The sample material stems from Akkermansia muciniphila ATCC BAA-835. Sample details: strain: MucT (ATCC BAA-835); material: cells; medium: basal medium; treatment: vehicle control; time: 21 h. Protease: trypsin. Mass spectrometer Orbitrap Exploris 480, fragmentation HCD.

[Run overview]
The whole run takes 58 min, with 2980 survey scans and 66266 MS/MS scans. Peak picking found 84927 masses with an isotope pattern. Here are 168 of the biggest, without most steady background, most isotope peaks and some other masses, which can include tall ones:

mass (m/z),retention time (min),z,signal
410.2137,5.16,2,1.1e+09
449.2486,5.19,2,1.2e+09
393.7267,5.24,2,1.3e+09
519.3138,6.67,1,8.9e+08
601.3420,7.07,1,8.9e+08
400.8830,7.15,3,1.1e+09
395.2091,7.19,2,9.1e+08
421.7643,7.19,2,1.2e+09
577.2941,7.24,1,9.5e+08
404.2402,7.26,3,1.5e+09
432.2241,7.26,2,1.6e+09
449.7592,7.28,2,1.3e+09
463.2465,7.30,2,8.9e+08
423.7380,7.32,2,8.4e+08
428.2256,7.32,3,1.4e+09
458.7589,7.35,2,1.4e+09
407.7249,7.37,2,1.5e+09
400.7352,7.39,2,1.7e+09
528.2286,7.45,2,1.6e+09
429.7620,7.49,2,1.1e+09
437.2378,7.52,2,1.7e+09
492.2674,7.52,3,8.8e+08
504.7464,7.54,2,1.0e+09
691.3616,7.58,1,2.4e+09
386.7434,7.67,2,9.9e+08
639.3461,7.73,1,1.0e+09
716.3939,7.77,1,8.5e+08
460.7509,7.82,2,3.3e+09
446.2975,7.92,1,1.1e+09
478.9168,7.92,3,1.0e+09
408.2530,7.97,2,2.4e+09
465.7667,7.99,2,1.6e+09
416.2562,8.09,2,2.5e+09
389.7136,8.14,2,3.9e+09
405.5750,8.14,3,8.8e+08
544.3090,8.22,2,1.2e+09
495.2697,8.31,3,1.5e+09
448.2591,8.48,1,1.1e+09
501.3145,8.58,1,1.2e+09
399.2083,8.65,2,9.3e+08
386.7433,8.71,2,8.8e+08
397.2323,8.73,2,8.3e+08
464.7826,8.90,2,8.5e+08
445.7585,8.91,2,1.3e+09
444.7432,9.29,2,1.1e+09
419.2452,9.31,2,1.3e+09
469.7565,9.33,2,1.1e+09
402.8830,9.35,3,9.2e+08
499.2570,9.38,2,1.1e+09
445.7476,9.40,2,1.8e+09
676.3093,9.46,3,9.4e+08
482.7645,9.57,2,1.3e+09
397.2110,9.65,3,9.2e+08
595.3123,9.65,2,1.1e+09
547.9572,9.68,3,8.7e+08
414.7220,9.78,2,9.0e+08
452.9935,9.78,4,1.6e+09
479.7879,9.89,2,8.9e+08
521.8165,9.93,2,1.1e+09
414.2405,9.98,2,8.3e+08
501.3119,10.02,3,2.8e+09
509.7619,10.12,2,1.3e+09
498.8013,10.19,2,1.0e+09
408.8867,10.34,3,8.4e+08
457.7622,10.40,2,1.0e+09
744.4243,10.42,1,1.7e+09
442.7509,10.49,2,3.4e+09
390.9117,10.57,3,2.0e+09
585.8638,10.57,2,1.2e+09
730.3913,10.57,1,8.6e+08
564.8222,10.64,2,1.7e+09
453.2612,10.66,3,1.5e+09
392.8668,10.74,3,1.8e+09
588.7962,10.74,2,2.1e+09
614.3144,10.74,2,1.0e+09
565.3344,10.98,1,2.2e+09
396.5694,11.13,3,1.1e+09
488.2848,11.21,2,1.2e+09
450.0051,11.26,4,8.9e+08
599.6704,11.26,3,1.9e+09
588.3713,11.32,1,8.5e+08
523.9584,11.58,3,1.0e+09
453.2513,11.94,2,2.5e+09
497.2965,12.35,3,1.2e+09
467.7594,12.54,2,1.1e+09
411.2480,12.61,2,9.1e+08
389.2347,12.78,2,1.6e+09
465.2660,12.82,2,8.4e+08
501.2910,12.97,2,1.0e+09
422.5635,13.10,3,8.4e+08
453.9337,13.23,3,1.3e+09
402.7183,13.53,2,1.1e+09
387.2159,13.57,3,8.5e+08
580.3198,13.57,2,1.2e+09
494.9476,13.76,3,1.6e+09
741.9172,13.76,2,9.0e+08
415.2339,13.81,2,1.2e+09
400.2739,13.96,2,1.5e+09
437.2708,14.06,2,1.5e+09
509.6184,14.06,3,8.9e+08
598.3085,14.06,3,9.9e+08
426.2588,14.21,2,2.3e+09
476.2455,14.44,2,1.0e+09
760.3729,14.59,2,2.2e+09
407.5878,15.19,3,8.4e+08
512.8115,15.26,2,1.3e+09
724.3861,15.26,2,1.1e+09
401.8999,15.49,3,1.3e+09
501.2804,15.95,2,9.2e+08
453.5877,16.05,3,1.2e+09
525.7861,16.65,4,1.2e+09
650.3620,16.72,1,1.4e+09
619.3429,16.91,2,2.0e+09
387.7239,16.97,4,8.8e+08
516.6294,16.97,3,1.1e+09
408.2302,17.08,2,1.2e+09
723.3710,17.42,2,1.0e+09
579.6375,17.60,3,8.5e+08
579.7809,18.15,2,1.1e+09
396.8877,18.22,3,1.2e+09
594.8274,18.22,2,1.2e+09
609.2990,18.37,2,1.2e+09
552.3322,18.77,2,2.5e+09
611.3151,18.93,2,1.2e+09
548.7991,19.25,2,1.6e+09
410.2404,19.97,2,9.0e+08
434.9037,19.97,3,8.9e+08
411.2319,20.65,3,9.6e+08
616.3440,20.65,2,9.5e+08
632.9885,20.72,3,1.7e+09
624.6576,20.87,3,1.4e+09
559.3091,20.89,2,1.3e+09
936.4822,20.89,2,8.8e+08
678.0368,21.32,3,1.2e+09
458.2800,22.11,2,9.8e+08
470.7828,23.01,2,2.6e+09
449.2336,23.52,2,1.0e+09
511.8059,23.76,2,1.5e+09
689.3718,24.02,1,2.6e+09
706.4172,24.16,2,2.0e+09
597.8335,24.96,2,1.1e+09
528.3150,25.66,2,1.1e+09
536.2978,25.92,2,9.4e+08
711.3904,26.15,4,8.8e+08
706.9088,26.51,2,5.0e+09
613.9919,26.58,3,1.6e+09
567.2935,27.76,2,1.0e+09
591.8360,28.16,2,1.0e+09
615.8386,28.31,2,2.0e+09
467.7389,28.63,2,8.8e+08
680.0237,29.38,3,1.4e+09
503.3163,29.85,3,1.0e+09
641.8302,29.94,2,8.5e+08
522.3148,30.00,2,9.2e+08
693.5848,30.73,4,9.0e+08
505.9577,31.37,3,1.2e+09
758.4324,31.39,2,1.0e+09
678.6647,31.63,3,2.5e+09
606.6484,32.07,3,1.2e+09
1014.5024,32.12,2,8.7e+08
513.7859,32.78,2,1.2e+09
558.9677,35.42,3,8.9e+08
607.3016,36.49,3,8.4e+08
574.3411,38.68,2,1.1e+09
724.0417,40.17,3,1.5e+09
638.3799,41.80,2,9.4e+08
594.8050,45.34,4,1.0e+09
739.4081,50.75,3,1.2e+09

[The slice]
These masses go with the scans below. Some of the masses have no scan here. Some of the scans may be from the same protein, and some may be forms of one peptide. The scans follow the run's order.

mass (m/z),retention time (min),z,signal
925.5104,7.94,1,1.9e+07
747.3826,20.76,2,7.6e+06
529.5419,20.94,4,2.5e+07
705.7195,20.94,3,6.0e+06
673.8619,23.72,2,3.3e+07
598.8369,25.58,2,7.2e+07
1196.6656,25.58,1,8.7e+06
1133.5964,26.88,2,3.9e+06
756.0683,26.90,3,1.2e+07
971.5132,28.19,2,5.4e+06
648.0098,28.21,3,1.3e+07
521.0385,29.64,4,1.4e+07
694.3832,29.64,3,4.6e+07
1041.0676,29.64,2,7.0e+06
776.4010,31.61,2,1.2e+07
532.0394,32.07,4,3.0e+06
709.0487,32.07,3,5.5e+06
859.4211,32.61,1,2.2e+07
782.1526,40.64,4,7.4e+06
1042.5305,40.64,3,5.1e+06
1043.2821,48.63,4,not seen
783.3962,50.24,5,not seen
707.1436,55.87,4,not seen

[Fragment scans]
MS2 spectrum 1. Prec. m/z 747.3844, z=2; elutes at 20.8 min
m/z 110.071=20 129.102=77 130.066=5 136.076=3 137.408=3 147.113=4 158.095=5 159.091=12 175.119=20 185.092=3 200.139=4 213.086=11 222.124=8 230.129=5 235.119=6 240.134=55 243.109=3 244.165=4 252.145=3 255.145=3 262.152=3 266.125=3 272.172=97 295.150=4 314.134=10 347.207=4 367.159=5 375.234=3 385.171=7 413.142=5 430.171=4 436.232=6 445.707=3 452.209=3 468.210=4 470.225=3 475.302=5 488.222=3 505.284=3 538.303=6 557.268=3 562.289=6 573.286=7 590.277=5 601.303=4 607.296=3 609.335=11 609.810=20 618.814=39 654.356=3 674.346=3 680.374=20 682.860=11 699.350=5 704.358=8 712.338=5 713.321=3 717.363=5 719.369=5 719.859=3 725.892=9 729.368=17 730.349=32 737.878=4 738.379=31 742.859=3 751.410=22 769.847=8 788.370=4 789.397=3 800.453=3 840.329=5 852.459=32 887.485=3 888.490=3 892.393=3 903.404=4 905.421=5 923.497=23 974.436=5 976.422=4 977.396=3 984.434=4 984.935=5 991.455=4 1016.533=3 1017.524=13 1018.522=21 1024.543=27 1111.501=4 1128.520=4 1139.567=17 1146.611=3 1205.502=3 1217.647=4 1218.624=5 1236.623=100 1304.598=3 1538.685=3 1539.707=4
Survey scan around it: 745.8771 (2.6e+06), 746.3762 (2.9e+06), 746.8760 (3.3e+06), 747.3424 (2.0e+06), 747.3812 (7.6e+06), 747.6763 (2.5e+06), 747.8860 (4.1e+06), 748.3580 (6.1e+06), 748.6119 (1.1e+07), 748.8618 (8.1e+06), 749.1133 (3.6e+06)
Peptide call: EKPDTATAAAYLSR
Estimated confidence: 0.99
Protein: mannose-1-phosphate guanylyltransferase (Amuc_1192, B2URD2)
Ions assigned: 136.076 [Imm-Y], 158.095 [y1-NH3], 175.119 [y1], 185.092 [int(PD-CO)], 213.086 [int(PD)], 240.134 [b2-H2O], 262.152 [y2], 314.134 [int(PDT)], 375.234 [y3], 385.171 [int(PDTA)], 470.225 [b4], 538.303 [y4], 609.335 [y5], 609.810 [y12-H2O^2+], 618.814 [y12^2+], 674.346 [y13-NH3^2+], 680.374 [y6], 682.860 [y13^2+], 738.379 [precursor-H2O^2+], 751.410 [y7], 852.459 [y8], 923.497 [y9], 1024.543 [y10], 1139.567 [y11], 1236.623 [y12]

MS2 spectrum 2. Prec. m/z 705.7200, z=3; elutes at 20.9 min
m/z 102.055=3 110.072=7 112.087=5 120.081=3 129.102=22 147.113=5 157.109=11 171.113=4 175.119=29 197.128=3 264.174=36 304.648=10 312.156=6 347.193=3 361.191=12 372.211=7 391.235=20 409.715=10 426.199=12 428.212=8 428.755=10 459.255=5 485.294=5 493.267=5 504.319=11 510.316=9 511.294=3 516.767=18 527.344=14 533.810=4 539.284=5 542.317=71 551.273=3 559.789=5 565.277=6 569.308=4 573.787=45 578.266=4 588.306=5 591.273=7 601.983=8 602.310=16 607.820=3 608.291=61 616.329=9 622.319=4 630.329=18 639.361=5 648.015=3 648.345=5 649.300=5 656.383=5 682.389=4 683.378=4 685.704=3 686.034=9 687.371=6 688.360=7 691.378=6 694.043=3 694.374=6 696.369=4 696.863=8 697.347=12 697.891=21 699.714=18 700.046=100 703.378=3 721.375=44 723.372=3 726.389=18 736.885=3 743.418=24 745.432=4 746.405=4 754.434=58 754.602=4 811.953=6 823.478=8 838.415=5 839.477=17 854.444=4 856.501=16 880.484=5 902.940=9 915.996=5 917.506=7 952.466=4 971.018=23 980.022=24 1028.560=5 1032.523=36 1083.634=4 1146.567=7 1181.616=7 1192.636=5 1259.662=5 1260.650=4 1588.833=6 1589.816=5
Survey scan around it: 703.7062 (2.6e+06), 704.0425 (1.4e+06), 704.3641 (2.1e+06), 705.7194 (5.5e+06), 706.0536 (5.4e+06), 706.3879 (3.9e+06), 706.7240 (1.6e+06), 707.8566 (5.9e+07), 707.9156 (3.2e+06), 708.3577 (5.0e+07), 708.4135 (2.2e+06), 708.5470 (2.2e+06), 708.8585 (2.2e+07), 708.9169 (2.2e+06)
Peptide call: RQAHDIPVDNIISEPVRR
Estimated confidence: 0.99
Protein: mannose-1-phosphate guanylyltransferase (Amuc_1192, B2URD2)
Ions assigned: 102.055 [Imm-E], 110.072 [Imm-H], 112.087 [Imm-R-NH3], 157.109 [y1-H2O], 175.119 [y1], 197.128 [int(PV)], 264.174 [y4^2+], 304.648 [b5^2+], 312.156 [int(PVD)], 361.191 [b6^2+], 372.211 [y6^2+], 409.715 [b7^2+], 426.199 [int(PVDN)], 428.755 [y7^2+], 459.255 [b8^2+], 485.294 [y8^2+], 493.267 [b4], 510.316 [y4-NH3], 516.767 [b9^2+], 527.344 [y4], 533.810 [y9-NH3^2+], 539.284 [int(PVDNI)], 542.317 [y9^2+], 565.277 [b10-NH3^2+], 573.787 [b10^2+], 608.291 [b5], 630.329 [b11^2+], 639.361 [y5-NH3], 656.383 [y5], 697.891 [y12^2+], 699.714 [precursor-H2O^3+], 700.046 [precursor-NH3^3+], 721.375 [b6], 726.389 [y6-NH3], 743.418 [y6], 745.432 [y13-H2O^2+], 754.434 [y13^2+], 811.953 [y14^2+], 839.477 [y7-NH3], 856.501 [y7], 880.484 [y15^2+], 915.996 [y16^2+], 917.506 [b8], 971.018 [b17^2+], 980.022 [y17^2+], 1032.523 [b9], 1083.634 [y9], 1146.567 [b10], 1181.616 [y10-NH3], 1259.662 [b11]

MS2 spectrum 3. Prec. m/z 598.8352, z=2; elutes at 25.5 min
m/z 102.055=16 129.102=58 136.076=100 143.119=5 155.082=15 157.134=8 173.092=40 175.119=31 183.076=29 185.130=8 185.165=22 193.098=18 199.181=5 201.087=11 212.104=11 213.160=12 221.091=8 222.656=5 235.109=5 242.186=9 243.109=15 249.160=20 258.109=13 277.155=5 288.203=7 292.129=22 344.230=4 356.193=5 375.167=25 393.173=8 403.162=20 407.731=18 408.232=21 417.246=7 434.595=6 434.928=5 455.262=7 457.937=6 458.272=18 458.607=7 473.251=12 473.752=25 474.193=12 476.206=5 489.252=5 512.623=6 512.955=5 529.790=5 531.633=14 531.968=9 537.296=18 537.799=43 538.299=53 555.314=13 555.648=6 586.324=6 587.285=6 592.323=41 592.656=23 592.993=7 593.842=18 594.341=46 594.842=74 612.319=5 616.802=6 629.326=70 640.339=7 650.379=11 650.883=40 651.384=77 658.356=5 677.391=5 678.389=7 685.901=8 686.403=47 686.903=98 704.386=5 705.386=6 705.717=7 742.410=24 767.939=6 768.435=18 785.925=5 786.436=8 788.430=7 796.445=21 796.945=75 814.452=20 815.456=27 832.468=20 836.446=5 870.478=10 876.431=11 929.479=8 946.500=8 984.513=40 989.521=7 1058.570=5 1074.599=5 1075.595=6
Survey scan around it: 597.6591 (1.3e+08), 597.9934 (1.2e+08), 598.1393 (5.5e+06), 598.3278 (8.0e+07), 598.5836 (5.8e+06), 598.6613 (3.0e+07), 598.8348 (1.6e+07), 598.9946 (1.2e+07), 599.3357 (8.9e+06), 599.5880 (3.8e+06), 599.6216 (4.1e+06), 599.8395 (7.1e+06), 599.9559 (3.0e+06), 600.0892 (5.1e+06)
Peptide call: IVNQLPDELR
Estimated confidence: 0.90
Protein: mannose-1-phosphate guanylyltransferase (Amuc_1192, B2URD2)
Ions assigned: 102.055 [Imm-E], 175.119 [y1], 185.165 [a2], 213.160 [b2], 288.203 [y2], 417.246 [y3], 455.262 [b4], 629.326 [y5], 742.410 [y6], 984.513 [y8]

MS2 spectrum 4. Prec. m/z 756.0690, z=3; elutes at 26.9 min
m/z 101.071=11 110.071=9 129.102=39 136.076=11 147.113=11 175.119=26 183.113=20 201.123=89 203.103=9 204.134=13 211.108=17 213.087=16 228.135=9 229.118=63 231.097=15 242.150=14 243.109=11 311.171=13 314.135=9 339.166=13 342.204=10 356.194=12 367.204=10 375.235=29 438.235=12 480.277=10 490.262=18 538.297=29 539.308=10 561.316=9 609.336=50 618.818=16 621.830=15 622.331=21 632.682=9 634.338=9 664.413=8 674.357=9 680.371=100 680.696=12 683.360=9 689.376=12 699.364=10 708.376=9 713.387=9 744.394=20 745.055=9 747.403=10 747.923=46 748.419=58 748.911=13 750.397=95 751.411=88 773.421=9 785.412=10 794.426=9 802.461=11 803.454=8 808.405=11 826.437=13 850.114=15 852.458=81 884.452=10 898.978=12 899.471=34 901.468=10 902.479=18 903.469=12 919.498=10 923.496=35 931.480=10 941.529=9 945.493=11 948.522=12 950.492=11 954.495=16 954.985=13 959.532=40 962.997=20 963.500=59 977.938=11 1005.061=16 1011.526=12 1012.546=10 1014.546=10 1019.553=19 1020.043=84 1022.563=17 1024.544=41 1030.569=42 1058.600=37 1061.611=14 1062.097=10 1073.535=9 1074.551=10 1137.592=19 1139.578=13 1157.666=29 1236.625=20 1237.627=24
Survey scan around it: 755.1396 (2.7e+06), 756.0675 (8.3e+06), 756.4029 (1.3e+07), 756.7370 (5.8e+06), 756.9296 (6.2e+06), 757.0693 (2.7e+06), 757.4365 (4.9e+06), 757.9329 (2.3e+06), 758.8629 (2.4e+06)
Relative to scan 1, this peptide measures about 772.43 Da heavier. Recurring here: scan 1's y6, y7, y8, y9, y10, y11, y12 and y12^2+.
Peptide call: EVIQFREKPDTATAAAYLSR
Estimated confidence: 0.99
Protein: mannose-1-phosphate guanylyltransferase (Amuc_1192, B2URD2)
Ions assigned: 101.071 [Imm-Q], 136.076 [Imm-Y], 175.119 [y1], 201.123 [a2], 211.108 [b2-H2O], 213.087 [int(PD)], 229.118 [b2], 242.150 [int(IQ)], 314.135 [int(PDT)], 342.204 [b3], 367.204 [y7-H2O^2+], 375.235 [y3], 538.297 [y4], 561.316 [int(FREK)], 609.336 [y5], 618.818 [y12^2+], 621.830 [b10^2+], 622.331 [b10^2+ isotope], 674.357 [y13-NH3^2+], 680.371 [y6], 699.364 [b12-NH3^2+], 750.397 [precursor-NH3^3+], 751.411 [y7], 852.458 [y8], 884.452 [b7-H2O], 898.978 [y16^2+], 902.479 [b7], 923.496 [y9], 954.495 [y17-NH3^2+], 962.997 [y17^2+], 1019.553 [y18^2+], 1024.544 [y10], 1030.569 [b8], 1139.578 [y11], 1236.625 [y12], 1237.627 [y12 isotope]

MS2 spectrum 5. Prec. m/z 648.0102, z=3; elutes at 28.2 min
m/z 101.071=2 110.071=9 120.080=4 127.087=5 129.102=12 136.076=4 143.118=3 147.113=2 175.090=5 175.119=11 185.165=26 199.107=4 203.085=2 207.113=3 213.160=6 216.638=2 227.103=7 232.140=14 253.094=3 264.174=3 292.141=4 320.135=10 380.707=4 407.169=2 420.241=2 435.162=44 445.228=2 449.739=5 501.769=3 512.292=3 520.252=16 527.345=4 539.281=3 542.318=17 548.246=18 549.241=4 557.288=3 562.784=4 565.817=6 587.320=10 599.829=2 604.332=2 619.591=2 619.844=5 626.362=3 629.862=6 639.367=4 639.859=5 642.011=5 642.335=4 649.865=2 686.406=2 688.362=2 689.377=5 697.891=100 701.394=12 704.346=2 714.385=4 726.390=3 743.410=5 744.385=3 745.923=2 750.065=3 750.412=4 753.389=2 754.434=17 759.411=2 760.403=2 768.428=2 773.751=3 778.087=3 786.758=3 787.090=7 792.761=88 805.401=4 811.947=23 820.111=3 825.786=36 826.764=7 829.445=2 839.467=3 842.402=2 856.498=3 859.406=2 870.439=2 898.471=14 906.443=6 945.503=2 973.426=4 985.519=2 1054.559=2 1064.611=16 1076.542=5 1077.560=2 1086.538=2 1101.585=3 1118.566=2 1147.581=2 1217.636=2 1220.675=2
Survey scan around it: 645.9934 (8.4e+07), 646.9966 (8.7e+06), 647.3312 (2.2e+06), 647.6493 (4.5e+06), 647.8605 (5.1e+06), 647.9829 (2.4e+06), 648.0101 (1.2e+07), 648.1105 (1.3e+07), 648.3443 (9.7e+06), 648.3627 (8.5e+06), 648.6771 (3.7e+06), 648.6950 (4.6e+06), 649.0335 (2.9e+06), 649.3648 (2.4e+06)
Against scan 2, the neutral mass is about 173.13 Da lighter. Recurring here: scan 2's y4, y4^2+, y6, y7, y9^2+, y12^2+, y13^2+ and y14^2+. Shifted by that mass: that scan's b4 to 320.135 (b3 here), b5 to 435.162 (b4 here), b6 to 548.246 (b5 here).
Peptide call: (pyro)-QAHDIPVDNIISEPVRR
Estimated confidence: 0.99
Protein: mannose-1-phosphate guanylyltransferase (Amuc_1192, B2URD2)
Ions assigned: 101.071 [Imm-Q], 110.071 [Imm-H], 175.119 [y1], 199.107 [int(EP-CO)], 227.103 [int(EP)], 253.094 [int(HD)], 264.174 [y4^2+], 292.141 [a3], 320.135 [b3], 407.169 [a4], 420.241 [y7-NH3^2+], 435.162 [b4], 520.252 [a5], 527.345 [y4], 539.281 [int(PVDNI)], 542.318 [y9^2+], 548.246 [b5], 587.320 [y15^3+], 599.829 [y10^2+], 642.011 [precursor-H2O^3+], 642.335 [precursor-NH3^3+], 689.377 [y12-NH3^2+], 697.891 [y12^2+], 726.390 [y6-NH3], 743.410 [y6], 745.923 [y13-NH3^2+], 754.434 [y13^2+], 811.947 [y14^2+], 839.467 [y7-NH3], 856.498 [y7]

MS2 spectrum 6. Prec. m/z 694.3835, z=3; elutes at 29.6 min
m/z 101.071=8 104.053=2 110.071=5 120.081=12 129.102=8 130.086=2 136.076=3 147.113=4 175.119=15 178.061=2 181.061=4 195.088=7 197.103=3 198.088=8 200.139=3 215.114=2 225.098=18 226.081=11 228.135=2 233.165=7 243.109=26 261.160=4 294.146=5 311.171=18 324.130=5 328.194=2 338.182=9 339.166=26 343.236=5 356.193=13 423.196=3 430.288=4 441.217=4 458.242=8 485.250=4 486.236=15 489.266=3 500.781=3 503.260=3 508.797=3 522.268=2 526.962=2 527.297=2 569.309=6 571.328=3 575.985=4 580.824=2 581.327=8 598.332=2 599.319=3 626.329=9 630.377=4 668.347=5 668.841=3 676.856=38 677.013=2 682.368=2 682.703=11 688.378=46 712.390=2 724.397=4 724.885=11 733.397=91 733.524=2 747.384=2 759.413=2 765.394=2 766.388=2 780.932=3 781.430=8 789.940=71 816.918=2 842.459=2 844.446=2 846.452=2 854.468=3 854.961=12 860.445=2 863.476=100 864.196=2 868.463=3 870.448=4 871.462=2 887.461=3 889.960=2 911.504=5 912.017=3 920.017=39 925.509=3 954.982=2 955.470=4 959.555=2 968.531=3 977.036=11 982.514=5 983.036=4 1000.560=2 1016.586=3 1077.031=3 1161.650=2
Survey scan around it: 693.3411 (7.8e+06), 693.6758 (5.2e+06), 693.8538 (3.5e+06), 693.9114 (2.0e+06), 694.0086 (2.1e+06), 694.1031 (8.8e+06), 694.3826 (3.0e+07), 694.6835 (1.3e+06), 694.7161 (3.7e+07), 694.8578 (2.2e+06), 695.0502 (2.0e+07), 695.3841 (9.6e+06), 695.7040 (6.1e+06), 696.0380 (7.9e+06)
Peptide call: QNIFILTNHLQEAEVRR
Estimated confidence: 0.99
Protein: mannose-1-phosphate guanylyltransferase (Amuc_1192, B2URD2)
Ions assigned: 101.071 [a1], 110.071 [Imm-H], 120.081 [Imm-F], 175.119 [y1], 200.139 [int(NI-CO)], 215.114 [a2], 225.098 [b2-H2O], 226.081 [b2-NH3], 228.135 [int(NI)], 233.165 [int(IF-CO)], 243.109 [b2], 261.160 [int(IF)], 338.182 [b3-H2O], 339.166 [b3-NH3], 356.193 [b3], 430.288 [y3], 485.250 [b4-H2O], 486.236 [b4-NH3], 500.781 [y8^2+], 503.260 [b4], 569.309 [y9^2+], 575.985 [y14^3+], 598.332 [b5-H2O], 599.319 [b5-NH3], 626.329 [y10^2+], 668.347 [y11-NH3^2+], 676.856 [y11^2+], 688.378 [precursor-H2O^3+], 724.397 [y12-H2O^2+], 724.885 [y12-NH3^2+], 733.397 [y12^2+], 759.413 [y6], 780.932 [y13-H2O^2+], 781.430 [y13-NH3^2+], 789.940 [y13^2+], 854.468 [y14-H2O^2+], 854.961 [y14-NH3^2+], 863.476 [y14^2+], 870.448 [y7-NH3], 887.461 [y7], 911.504 [y15-NH3^2+], 920.017 [y15^2+], 968.531 [y16-NH3^2+], 977.036 [y16^2+], 1000.560 [y8]
Likely also present: GHEVVVSGVMEQAKDNYAMLRDPVK [z=4] - 147.113 [y1], 195.088 [b2], 324.130 [b3], 343.236 [y3], 423.196 [b4], 522.268 [b5], 765.394 [b8]

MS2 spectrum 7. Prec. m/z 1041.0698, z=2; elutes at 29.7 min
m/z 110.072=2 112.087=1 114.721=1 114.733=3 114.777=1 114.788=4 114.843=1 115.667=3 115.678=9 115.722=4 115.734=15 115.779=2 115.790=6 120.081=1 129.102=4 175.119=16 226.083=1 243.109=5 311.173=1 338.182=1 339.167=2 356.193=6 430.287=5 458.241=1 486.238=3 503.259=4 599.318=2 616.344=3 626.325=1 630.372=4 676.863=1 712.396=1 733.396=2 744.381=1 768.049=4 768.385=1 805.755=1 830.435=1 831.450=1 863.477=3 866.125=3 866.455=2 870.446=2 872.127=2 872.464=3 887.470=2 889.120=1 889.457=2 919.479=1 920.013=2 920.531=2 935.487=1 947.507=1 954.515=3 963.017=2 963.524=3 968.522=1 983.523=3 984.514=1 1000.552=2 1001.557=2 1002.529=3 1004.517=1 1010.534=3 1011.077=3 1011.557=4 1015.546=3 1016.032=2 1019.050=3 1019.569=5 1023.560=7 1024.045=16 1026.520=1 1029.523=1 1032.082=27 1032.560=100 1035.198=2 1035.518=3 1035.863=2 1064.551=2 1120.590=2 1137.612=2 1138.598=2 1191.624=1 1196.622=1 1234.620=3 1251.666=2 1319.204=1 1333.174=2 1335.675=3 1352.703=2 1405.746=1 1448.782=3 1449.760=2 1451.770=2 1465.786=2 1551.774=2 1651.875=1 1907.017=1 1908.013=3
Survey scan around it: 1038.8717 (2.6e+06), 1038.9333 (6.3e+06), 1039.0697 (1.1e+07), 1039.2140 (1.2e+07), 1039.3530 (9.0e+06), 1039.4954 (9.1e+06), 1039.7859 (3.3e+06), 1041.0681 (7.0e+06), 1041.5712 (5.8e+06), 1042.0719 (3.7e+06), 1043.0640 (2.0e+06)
The same neutral mass as scan 6, in a different charge state and at about the same time. The peaks in common include scan 6's y3, y7, y8, y10^2+, y11^2+, y12^2+, y14^2+ and y15^2+.
Peptide call: QNIFILTNHLQEAEVRR
Estimated confidence: 0.99
Protein: mannose-1-phosphate guanylyltransferase (Amuc_1192, B2URD2)
Ions assigned: 110.072 [Imm-H], 112.087 [Imm-R-NH3], 120.081 [Imm-F], 175.119 [y1], 226.083 [b2-NH3], 243.109 [b2], 338.182 [b3-H2O], 339.167 [b3-NH3], 356.193 [b3], 430.287 [y3], 486.238 [b4-NH3], 503.259 [b4], 599.318 [b5-NH3], 616.344 [b5], 626.325 [y10^2+], 630.372 [y5], 676.863 [y11^2+], 712.396 [b6-NH3], 733.396 [y12^2+], 863.477 [y14^2+], 870.446 [y7-NH3], 887.470 [y7], 920.013 [y15^2+], 968.522 [y16-NH3^2+], 983.523 [y8-NH3], 1000.552 [y8], 1001.557 [y8 isotope], 1032.560 [precursor-NH3^2+], 1064.551 [b9-NH3], 1120.590 [y9-NH3], 1137.612 [y9], 1234.620 [y10-NH3], 1251.666 [y10], 1335.675 [y11-NH3], 1352.703 [y11], 1451.770 [b12], 1465.786 [y12], 1907.017 [b16], 1908.013 [b16 isotope]

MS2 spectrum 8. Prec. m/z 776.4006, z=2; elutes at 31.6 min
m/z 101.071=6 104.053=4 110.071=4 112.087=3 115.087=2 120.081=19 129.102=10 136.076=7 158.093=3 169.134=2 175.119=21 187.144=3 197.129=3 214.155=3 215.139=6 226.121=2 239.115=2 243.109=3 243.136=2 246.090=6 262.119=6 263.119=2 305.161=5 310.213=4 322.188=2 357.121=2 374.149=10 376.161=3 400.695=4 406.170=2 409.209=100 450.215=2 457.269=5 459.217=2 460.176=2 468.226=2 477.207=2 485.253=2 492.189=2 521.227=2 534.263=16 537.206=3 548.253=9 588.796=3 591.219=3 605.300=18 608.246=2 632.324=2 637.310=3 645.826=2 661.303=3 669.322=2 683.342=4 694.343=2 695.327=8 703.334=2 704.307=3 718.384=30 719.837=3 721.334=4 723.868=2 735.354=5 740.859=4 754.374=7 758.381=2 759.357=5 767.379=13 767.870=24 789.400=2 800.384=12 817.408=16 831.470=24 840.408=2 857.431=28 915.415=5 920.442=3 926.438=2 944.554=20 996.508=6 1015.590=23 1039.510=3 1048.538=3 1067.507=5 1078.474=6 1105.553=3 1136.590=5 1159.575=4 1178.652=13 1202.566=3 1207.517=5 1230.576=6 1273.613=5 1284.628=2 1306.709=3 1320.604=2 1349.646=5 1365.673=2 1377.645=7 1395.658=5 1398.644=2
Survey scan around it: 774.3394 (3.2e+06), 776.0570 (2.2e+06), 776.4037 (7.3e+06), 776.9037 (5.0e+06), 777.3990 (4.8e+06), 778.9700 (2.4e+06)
Peptide call: MNQYALILAGGSGTR
Estimated confidence: 0.99
Protein: mannose-1-phosphate guanylyltransferase (Amuc_1192, B2URD2)
Ions assigned: 101.071 [Imm-Q], 104.053 [Imm-M], 112.087 [Imm-R-NH3], 136.076 [Imm-Y], 158.093 [y1-NH3], 175.119 [y1], 246.090 [b2], 357.121 [b3-NH3], 374.149 [b3], 406.170 [int(NQY)], 477.207 [int(NQYA)], 534.263 [y6], 591.219 [b5-NH3], 605.300 [y7], 608.246 [b5], 704.307 [b6-NH3], 718.384 [y8], 721.334 [b6], 831.470 [y9], 944.554 [y10], 1015.590 [y11], 1178.652 [y12], 1306.709 [y13]

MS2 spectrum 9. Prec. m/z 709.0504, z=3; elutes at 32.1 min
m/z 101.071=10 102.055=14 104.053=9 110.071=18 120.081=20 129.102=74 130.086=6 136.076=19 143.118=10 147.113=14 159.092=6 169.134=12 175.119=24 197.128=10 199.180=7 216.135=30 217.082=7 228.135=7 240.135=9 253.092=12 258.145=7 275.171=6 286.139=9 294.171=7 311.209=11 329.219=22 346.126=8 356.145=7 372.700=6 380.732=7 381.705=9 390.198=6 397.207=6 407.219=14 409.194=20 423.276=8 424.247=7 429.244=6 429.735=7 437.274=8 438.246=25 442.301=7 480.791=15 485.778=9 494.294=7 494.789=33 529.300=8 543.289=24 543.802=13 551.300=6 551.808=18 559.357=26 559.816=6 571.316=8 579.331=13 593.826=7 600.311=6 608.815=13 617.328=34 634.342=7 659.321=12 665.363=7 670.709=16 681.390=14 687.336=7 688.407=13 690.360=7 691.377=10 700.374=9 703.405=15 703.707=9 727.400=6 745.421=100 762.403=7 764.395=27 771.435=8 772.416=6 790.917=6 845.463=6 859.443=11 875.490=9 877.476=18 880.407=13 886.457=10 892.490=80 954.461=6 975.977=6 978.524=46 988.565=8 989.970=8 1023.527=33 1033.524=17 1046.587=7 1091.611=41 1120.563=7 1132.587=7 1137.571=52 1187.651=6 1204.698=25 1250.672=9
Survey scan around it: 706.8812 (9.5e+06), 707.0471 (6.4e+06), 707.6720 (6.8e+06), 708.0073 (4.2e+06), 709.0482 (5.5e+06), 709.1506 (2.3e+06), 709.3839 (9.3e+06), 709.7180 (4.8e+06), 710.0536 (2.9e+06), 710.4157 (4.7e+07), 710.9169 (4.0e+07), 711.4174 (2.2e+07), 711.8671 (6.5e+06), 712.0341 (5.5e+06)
Peptide call: DHRPKQLLNMFGEGTLLR
Estimated confidence: 0.99
Protein: mannose-1-phosphate guanylyltransferase (Amuc_1192, B2URD2)
Ions assigned: 101.071 [Imm-Q], 102.055 [Imm-E], 104.053 [Imm-M], 110.071 [Imm-H], 120.081 [Imm-F], 175.119 [y1], 228.135 [int(LN)], 253.092 [b2], 372.700 [b6-H2O^2+], 381.705 [b6^2+], 409.194 [b3], 429.244 [b7-H2O^2+], 429.735 [b7-NH3^2+], 438.246 [b7^2+], 485.778 [b8-H2O^2+], 494.789 [b8^2+], 543.289 [b9-NH3^2+], 551.808 [b9^2+], 559.357 [y5], 608.815 [b10-NH3^2+], 617.328 [b10^2+], 634.342 [b5], 670.709 [y17^3+], 688.407 [y6], 727.400 [y7-H2O], 745.421 [y7], 762.403 [b6], 875.490 [b7], 892.490 [y8], 988.565 [b8], 1023.527 [y9], 1137.571 [y10], 1250.672 [y11]

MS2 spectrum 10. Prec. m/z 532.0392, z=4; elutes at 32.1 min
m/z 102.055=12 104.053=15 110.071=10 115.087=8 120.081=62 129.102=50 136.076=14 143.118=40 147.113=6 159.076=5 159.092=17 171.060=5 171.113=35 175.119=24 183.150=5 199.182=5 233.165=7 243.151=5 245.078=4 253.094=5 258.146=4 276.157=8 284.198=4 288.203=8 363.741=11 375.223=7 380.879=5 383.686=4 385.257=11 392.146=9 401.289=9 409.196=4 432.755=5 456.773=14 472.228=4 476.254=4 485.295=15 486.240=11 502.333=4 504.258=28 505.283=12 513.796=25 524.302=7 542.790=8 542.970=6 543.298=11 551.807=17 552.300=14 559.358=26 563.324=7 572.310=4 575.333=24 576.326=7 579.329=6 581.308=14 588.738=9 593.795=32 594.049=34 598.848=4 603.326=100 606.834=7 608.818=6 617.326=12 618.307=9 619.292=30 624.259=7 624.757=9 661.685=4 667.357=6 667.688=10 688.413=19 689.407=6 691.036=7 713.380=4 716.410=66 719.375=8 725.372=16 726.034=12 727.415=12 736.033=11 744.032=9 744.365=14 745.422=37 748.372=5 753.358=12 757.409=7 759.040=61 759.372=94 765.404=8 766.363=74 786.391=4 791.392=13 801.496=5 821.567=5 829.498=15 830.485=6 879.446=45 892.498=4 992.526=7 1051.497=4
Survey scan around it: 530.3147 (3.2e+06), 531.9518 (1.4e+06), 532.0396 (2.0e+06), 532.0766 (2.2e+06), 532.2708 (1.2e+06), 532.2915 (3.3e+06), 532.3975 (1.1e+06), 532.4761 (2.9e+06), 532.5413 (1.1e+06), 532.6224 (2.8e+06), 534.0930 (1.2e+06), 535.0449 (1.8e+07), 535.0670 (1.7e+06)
The same neutral mass as scan 9, at another charge and at about the same time. The peaks in common include scan 9's b2, b3, b9^2+, b10^2+, y1, y5, y7 and y8.
Peptide call: DHRPKQLLNMFGEGTLLR
Estimated confidence: 0.99
Protein: mannose-1-phosphate guanylyltransferase (Amuc_1192, B2URD2)
Ions assigned: 102.055 [Imm-E], 104.053 [Imm-M], 110.071 [Imm-H], 120.081 [Imm-F], 175.119 [y1], 253.094 [b2], 288.203 [y2], 401.289 [y3], 409.196 [b3], 502.333 [y4], 543.298 [b9-NH3^2+], 551.807 [b9^2+], 559.358 [y5], 608.818 [b10-NH3^2+], 617.326 [b10^2+], 719.375 [b12^2+], 727.415 [y7-H2O], 745.422 [y7], 892.498 [y8]

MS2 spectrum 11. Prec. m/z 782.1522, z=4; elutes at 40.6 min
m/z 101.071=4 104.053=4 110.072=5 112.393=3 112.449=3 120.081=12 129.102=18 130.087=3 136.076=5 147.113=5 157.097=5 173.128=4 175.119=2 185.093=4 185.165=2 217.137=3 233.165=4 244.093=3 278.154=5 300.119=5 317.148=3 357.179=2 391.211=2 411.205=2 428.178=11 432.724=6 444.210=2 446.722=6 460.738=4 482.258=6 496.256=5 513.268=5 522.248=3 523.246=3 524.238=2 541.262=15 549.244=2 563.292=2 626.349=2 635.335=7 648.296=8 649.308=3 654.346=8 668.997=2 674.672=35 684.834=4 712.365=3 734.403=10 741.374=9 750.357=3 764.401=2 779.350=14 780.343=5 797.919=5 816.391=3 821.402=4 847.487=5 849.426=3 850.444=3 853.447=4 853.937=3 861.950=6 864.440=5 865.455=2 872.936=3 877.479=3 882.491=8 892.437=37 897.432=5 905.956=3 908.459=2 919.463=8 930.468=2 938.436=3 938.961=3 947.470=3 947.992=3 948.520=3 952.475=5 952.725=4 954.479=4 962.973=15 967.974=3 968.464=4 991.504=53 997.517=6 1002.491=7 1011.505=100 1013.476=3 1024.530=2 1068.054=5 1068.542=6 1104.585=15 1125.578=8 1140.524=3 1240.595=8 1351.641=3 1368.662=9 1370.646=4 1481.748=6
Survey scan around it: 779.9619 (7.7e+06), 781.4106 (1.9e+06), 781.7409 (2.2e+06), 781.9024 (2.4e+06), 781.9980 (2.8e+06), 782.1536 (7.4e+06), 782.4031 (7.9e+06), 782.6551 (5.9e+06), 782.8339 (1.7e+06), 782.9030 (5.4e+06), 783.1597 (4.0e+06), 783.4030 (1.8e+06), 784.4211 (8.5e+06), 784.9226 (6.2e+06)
Peptide call: AADPHGVMLVIPSDQLIQDQDSFRTLMK
Estimated confidence: 0.99
Protein: mannose-1-phosphate guanylyltransferase (Amuc_1192, B2URD2)
Ions assigned: 101.071 [Imm-Q], 104.053 [Imm-M], 110.072 [Imm-H], 120.081 [Imm-F], 129.102 [y1-H2O], 130.087 [y1-NH3], 147.113 [y1], 157.097 [int(GV)], 185.093 [int(PS)], 244.093 [int(DQ)], 278.154 [y2], 300.119 [int(PSD)], 357.179 [int(DQL)], 391.211 [int(SFR)], 428.178 [int(PSDQ)], 444.210 [int(SDQL)], 446.722 [b9^2+], 496.256 [b10^2+], 522.248 [int(PHGVM)], 541.262 [int(PSDQL)], 549.244 [b6], 563.292 [y9^2+], 635.335 [int(PHGVML)], 654.346 [int(PSDQLI)], 674.672 [y17^3+], 684.834 [y11^2+], 712.365 [y18^3+], 741.374 [y12^2+], 779.350 [b8], 797.919 [y13^2+], 861.950 [y14^2+], 864.440 [a9], 865.455 [y7-NH3], 882.491 [y7], 892.437 [b9], 919.463 [y15^2+], 962.973 [y16^2+], 991.504 [b10], 997.517 [y8], 1002.491 [y17-H2O^2+], 1011.505 [y17^2+], 1068.054 [y18^2+], 1104.585 [b11], 1125.578 [y9], 1240.595 [y10], 1351.641 [y11-NH3], 1368.662 [y11], 1481.748 [y12]

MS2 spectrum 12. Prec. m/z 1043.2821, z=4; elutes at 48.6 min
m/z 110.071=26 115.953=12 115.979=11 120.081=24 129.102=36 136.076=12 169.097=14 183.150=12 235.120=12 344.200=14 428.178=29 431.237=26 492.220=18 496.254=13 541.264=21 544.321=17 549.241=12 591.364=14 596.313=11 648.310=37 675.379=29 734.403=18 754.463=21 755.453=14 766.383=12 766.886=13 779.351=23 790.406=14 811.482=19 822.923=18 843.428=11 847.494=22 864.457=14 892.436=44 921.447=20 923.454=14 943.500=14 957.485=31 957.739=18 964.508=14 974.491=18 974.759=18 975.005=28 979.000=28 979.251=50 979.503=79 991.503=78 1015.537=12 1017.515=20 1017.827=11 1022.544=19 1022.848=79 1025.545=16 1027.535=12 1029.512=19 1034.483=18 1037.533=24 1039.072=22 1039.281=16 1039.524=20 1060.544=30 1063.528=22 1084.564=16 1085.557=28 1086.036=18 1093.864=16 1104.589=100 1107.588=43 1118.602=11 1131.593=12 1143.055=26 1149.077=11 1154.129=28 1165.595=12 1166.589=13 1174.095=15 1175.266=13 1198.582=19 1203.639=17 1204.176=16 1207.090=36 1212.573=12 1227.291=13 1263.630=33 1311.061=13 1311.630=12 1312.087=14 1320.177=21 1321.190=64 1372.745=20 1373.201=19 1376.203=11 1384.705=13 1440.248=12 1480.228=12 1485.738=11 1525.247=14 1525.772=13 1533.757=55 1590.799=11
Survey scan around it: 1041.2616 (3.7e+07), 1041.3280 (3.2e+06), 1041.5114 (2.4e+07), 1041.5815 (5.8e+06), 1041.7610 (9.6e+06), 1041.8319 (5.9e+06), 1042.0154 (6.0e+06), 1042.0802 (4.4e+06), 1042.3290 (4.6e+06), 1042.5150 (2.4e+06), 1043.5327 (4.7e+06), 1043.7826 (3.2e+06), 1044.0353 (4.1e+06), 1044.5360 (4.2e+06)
Against scan 11, the neutral mass is about 1044.52 Da heavier. The peaks in common include scan 11's b6, b8, b9, b10, b10^2+ and b11. Shifted by that mass, divided by the ion's charge: scan 11's y11^2+ to 1207.090 (y21^2+ here), y12^2+ to 1263.630 (y22^2+ here), y13^2+ to 1320.177 (y23^2+ here), y17^2+ to 1533.757 (y27^2+ here), y17^3+ to 1022.848 (y27^3+ here).
Peptide call: AADPHGVMLVIPSDQLIQDQDSFRTLMKAAMDTAAREK
Estimated confidence: 0.90
Protein: mannose-1-phosphate guanylyltransferase (Amuc_1192, B2URD2)
Ions assigned: 110.071 [Imm-H], 120.081 [Imm-F], 129.102 [y1-H2O], 344.200 [int(VML)], 428.178 [int(PSDQ)], 492.220 [b5], 496.254 [b10^2+], 541.264 [int(PSDQL)], 549.241 [b6], 596.313 [y11^2+], 648.310 [b7], 675.379 [y6], 766.383 [b15^2+], 766.886 [b15^2+ isotope], 779.351 [b8], 790.406 [y7], 822.923 [b16^2+], 892.436 [b9], 921.447 [y8], 943.500 [b18^2+], 979.000 [y35^4+], 979.251 [y35^4+ isotope], 979.503 [y35^4+ 2nd isotope], 991.503 [b10], 1022.848 [y27^3+], 1060.544 [y28^3+], 1063.528 [y10], 1104.589 [b11], 1143.055 [y20^2+], 1198.582 [y21-NH3^2+], 1207.090 [y21^2+], 1263.630 [y22^2+], 1320.177 [y23^2+], 1525.247 [y27-NH3^2+], 1533.757 [y27^2+]

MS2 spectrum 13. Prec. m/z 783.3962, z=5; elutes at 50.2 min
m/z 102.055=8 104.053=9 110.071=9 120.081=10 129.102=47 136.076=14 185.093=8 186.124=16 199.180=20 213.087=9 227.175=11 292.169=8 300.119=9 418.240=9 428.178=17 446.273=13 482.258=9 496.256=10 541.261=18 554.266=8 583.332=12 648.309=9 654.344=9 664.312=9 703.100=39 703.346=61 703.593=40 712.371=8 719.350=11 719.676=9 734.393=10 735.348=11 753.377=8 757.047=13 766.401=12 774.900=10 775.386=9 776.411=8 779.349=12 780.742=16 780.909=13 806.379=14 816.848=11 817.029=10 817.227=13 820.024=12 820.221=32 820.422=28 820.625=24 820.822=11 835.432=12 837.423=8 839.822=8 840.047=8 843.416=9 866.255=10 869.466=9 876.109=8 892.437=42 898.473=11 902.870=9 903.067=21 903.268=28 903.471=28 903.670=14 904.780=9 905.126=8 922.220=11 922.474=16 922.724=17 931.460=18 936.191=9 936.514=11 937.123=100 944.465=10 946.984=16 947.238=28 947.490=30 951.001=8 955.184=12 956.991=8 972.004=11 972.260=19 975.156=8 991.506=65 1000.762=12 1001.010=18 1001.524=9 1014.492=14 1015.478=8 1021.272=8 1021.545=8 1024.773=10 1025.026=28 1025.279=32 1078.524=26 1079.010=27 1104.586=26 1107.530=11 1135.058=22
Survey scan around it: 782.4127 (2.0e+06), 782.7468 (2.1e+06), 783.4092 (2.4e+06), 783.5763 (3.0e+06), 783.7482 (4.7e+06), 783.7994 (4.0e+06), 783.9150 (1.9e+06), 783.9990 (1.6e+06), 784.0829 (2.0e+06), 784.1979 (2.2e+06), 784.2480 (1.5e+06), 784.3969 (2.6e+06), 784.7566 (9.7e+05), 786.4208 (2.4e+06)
Against scan 12, this peptide measures about 257.15 Da lighter. Recurring here: that scan's b7, b8, b9, b10, b10^2+ and b11. Shifted by that mass, divided by the ion's charge: scan 12's y10 to 806.379 (y8 here), y20^2+ to 1014.492 (y18^2+ here), y21^2+ to 1078.524 (y19^2+ here), y22^2+ to 1135.058 (y20^2+ here), y27^3+ to 937.123 (y25^3+ here).
Peptide call: AADPHGVMLVIPSDQLIQDQDSFRTLMKAAMDTAAR
Estimated confidence: 0.90
Protein: mannose-1-phosphate guanylyltransferase (Amuc_1192, B2URD2)
Ions assigned: 104.053 [Imm-M], 110.071 [Imm-H], 120.081 [Imm-F], 300.119 [int(PSD)], 418.240 [y4], 428.178 [int(PSDQ)], 496.256 [b10^2+], 541.261 [int(PSDQL)], 648.309 [b7], 654.344 [int(PSDQLI)], 664.312 [y6], 719.350 [y19^3+], 735.348 [y7], 757.047 [y20^3+], 779.349 [b8], 806.379 [y8], 835.432 [y15^2+], 837.423 [y22^3+], 892.437 [b9], 904.780 [y24^3+], 937.123 [y25^3+], 956.991 [y17^2+], 991.506 [b10], 1001.010 [b19^2+], 1014.492 [y18^2+], 1078.524 [y19^2+], 1104.586 [b11], 1135.058 [y20^2+]

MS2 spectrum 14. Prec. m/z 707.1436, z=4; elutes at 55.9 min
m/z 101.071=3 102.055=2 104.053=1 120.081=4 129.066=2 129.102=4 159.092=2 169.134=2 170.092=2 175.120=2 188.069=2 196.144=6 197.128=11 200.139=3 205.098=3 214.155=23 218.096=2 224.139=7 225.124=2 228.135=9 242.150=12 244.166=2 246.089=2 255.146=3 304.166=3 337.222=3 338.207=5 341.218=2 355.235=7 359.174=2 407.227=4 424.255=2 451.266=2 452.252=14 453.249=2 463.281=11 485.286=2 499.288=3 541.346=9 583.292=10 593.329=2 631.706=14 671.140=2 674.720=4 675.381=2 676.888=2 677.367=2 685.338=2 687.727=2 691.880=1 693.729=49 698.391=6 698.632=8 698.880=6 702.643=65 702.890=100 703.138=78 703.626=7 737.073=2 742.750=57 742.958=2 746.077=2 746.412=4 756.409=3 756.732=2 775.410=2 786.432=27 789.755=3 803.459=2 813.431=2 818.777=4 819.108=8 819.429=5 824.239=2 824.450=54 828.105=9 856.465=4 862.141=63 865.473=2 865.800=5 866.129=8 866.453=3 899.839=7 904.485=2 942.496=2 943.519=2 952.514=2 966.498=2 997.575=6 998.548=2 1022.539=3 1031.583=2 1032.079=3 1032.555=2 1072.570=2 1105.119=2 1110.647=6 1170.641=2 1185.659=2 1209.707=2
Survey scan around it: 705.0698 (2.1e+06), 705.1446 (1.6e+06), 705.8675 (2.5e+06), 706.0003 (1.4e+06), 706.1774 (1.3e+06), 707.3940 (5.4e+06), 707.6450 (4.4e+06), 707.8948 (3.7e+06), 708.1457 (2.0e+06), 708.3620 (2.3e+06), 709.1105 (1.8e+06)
Peptide call: QLLNMFGEGTLLRQAIDRLDGLVPR
Estimated confidence: 0.99
Protein: mannose-1-phosphate guanylyltransferase (Amuc_1192, B2URD2)
Ions assigned: 101.071 [a1], 102.055 [Imm-E], 104.053 [Imm-M], 120.081 [Imm-F], 169.134 [int(VP-CO)], 175.120 [y1], 197.128 [int(VP)], 200.139 [int(LN-CO)], 205.098 [int(FG)], 214.155 [a2], 218.096 [int(NM-CO)], 224.139 [b2-H2O], 225.124 [b2-NH3], 228.135 [int(LN)], 242.150 [b2], 246.089 [int(NM)], 255.146 [y2-NH3], 337.222 [b3-H2O], 338.207 [b3-NH3], 341.218 [int(LLN)], 355.235 [b3], 359.174 [int(LNM)], 451.266 [b4-H2O], 452.252 [b4-NH3], 463.281 [y8^2+], 541.346 [y5], 583.292 [b5-NH3], 631.706 [y17^3+], 674.720 [y18^3+], 676.888 [y12^2+], 693.729 [y19^3+], 702.643 [precursor-H2O^4+], 702.890 [precursor-NH3^4+], 703.138 [precursor-NH3^4+ isotope], 742.750 [y20^3+], 786.432 [y21^3+], 819.108 [b22^3+], 824.450 [y22^3+], 862.141 [y23^3+], 899.839 [y24^3+], 942.496 [b17-NH3^2+], 1031.583 [y19-NH3^2+], 1032.079 [y19-NH3^2+ isotope], 1105.119 [y20-NH3^2+], 1170.641 [y21-NH3^2+]

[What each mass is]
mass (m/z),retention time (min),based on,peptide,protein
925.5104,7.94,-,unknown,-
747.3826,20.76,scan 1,EKPDTATAAAYLSR,mannose-1-phosphate guanylyltransferase (B2URD2)
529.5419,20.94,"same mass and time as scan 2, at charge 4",RQAHDIPVDNIISEPVRR,mannose-1-phosphate guanylyltransferase (B2URD2)
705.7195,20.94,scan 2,RQAHDIPVDNIISEPVRR,mannose-1-phosphate guanylyltransferase (B2URD2)
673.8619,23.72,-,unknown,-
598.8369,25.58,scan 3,IVNQLPDELR,mannose-1-phosphate guanylyltransferase (B2URD2)
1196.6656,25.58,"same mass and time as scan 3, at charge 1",IVNQLPDELR,mannose-1-phosphate guanylyltransferase (B2URD2)
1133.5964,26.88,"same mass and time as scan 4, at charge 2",EVIQFREKPDTATAAAYLSR,mannose-1-phosphate guanylyltransferase (B2URD2)
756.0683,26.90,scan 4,EVIQFREKPDTATAAAYLSR,mannose-1-phosphate guanylyltransferase (B2URD2)
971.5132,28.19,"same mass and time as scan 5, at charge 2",(pyro)-QAHDIPVDNIISEPVRR,mannose-1-phosphate guanylyltransferase (B2URD2)
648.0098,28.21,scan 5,(pyro)-QAHDIPVDNIISEPVRR,mannose-1-phosphate guanylyltransferase (B2URD2)
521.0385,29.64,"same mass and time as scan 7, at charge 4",QNIFILTNHLQEAEVRR,mannose-1-phosphate guanylyltransferase (B2URD2)
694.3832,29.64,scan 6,QNIFILTNHLQEAEVRR,mannose-1-phosphate guanylyltransferase (B2URD2)
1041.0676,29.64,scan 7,QNIFILTNHLQEAEVRR,mannose-1-phosphate guanylyltransferase (B2URD2)
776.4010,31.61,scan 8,MNQYALILAGGSGTR,mannose-1-phosphate guanylyltransferase (B2URD2)
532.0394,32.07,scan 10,DHRPKQLLNMFGEGTLLR,mannose-1-phosphate guanylyltransferase (B2URD2)
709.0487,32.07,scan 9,DHRPKQLLNMFGEGTLLR,mannose-1-phosphate guanylyltransferase (B2URD2)
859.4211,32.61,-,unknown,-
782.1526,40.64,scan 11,AADPHGVMLVIPSDQLIQDQDSFRTLMK,mannose-1-phosphate guanylyltransferase (B2URD2)
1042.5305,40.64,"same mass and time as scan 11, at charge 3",AADPHGVMLVIPSDQLIQDQDSFRTLMK,mannose-1-phosphate guanylyltransferase (B2URD2)
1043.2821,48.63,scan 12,AADPHGVMLVIPSDQLIQDQDSFRTLMKAAMDTAAREK,mannose-1-phosphate guanylyltransferase (B2URD2)
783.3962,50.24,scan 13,AADPHGVMLVIPSDQLIQDQDSFRTLMKAAMDTAAR,mannose-1-phosphate guanylyltransferase (B2URD2)
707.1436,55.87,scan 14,QLLNMFGEGTLLRQAIDRLDGLVPR,mannose-1-phosphate guanylyltransferase (B2URD2)

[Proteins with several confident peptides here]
- Scans 1, 2, 3, 4, 5, 6, 7, 8, 9, 10, 11, 12, 13 and 14: 12 peptides of mannose-1-phosphate guanylyltransferase (Amuc_1192, B2URD2). These scans cover residues 1-15, 22-85, 100-137, 172-191 and 343-352 of its 352 residues.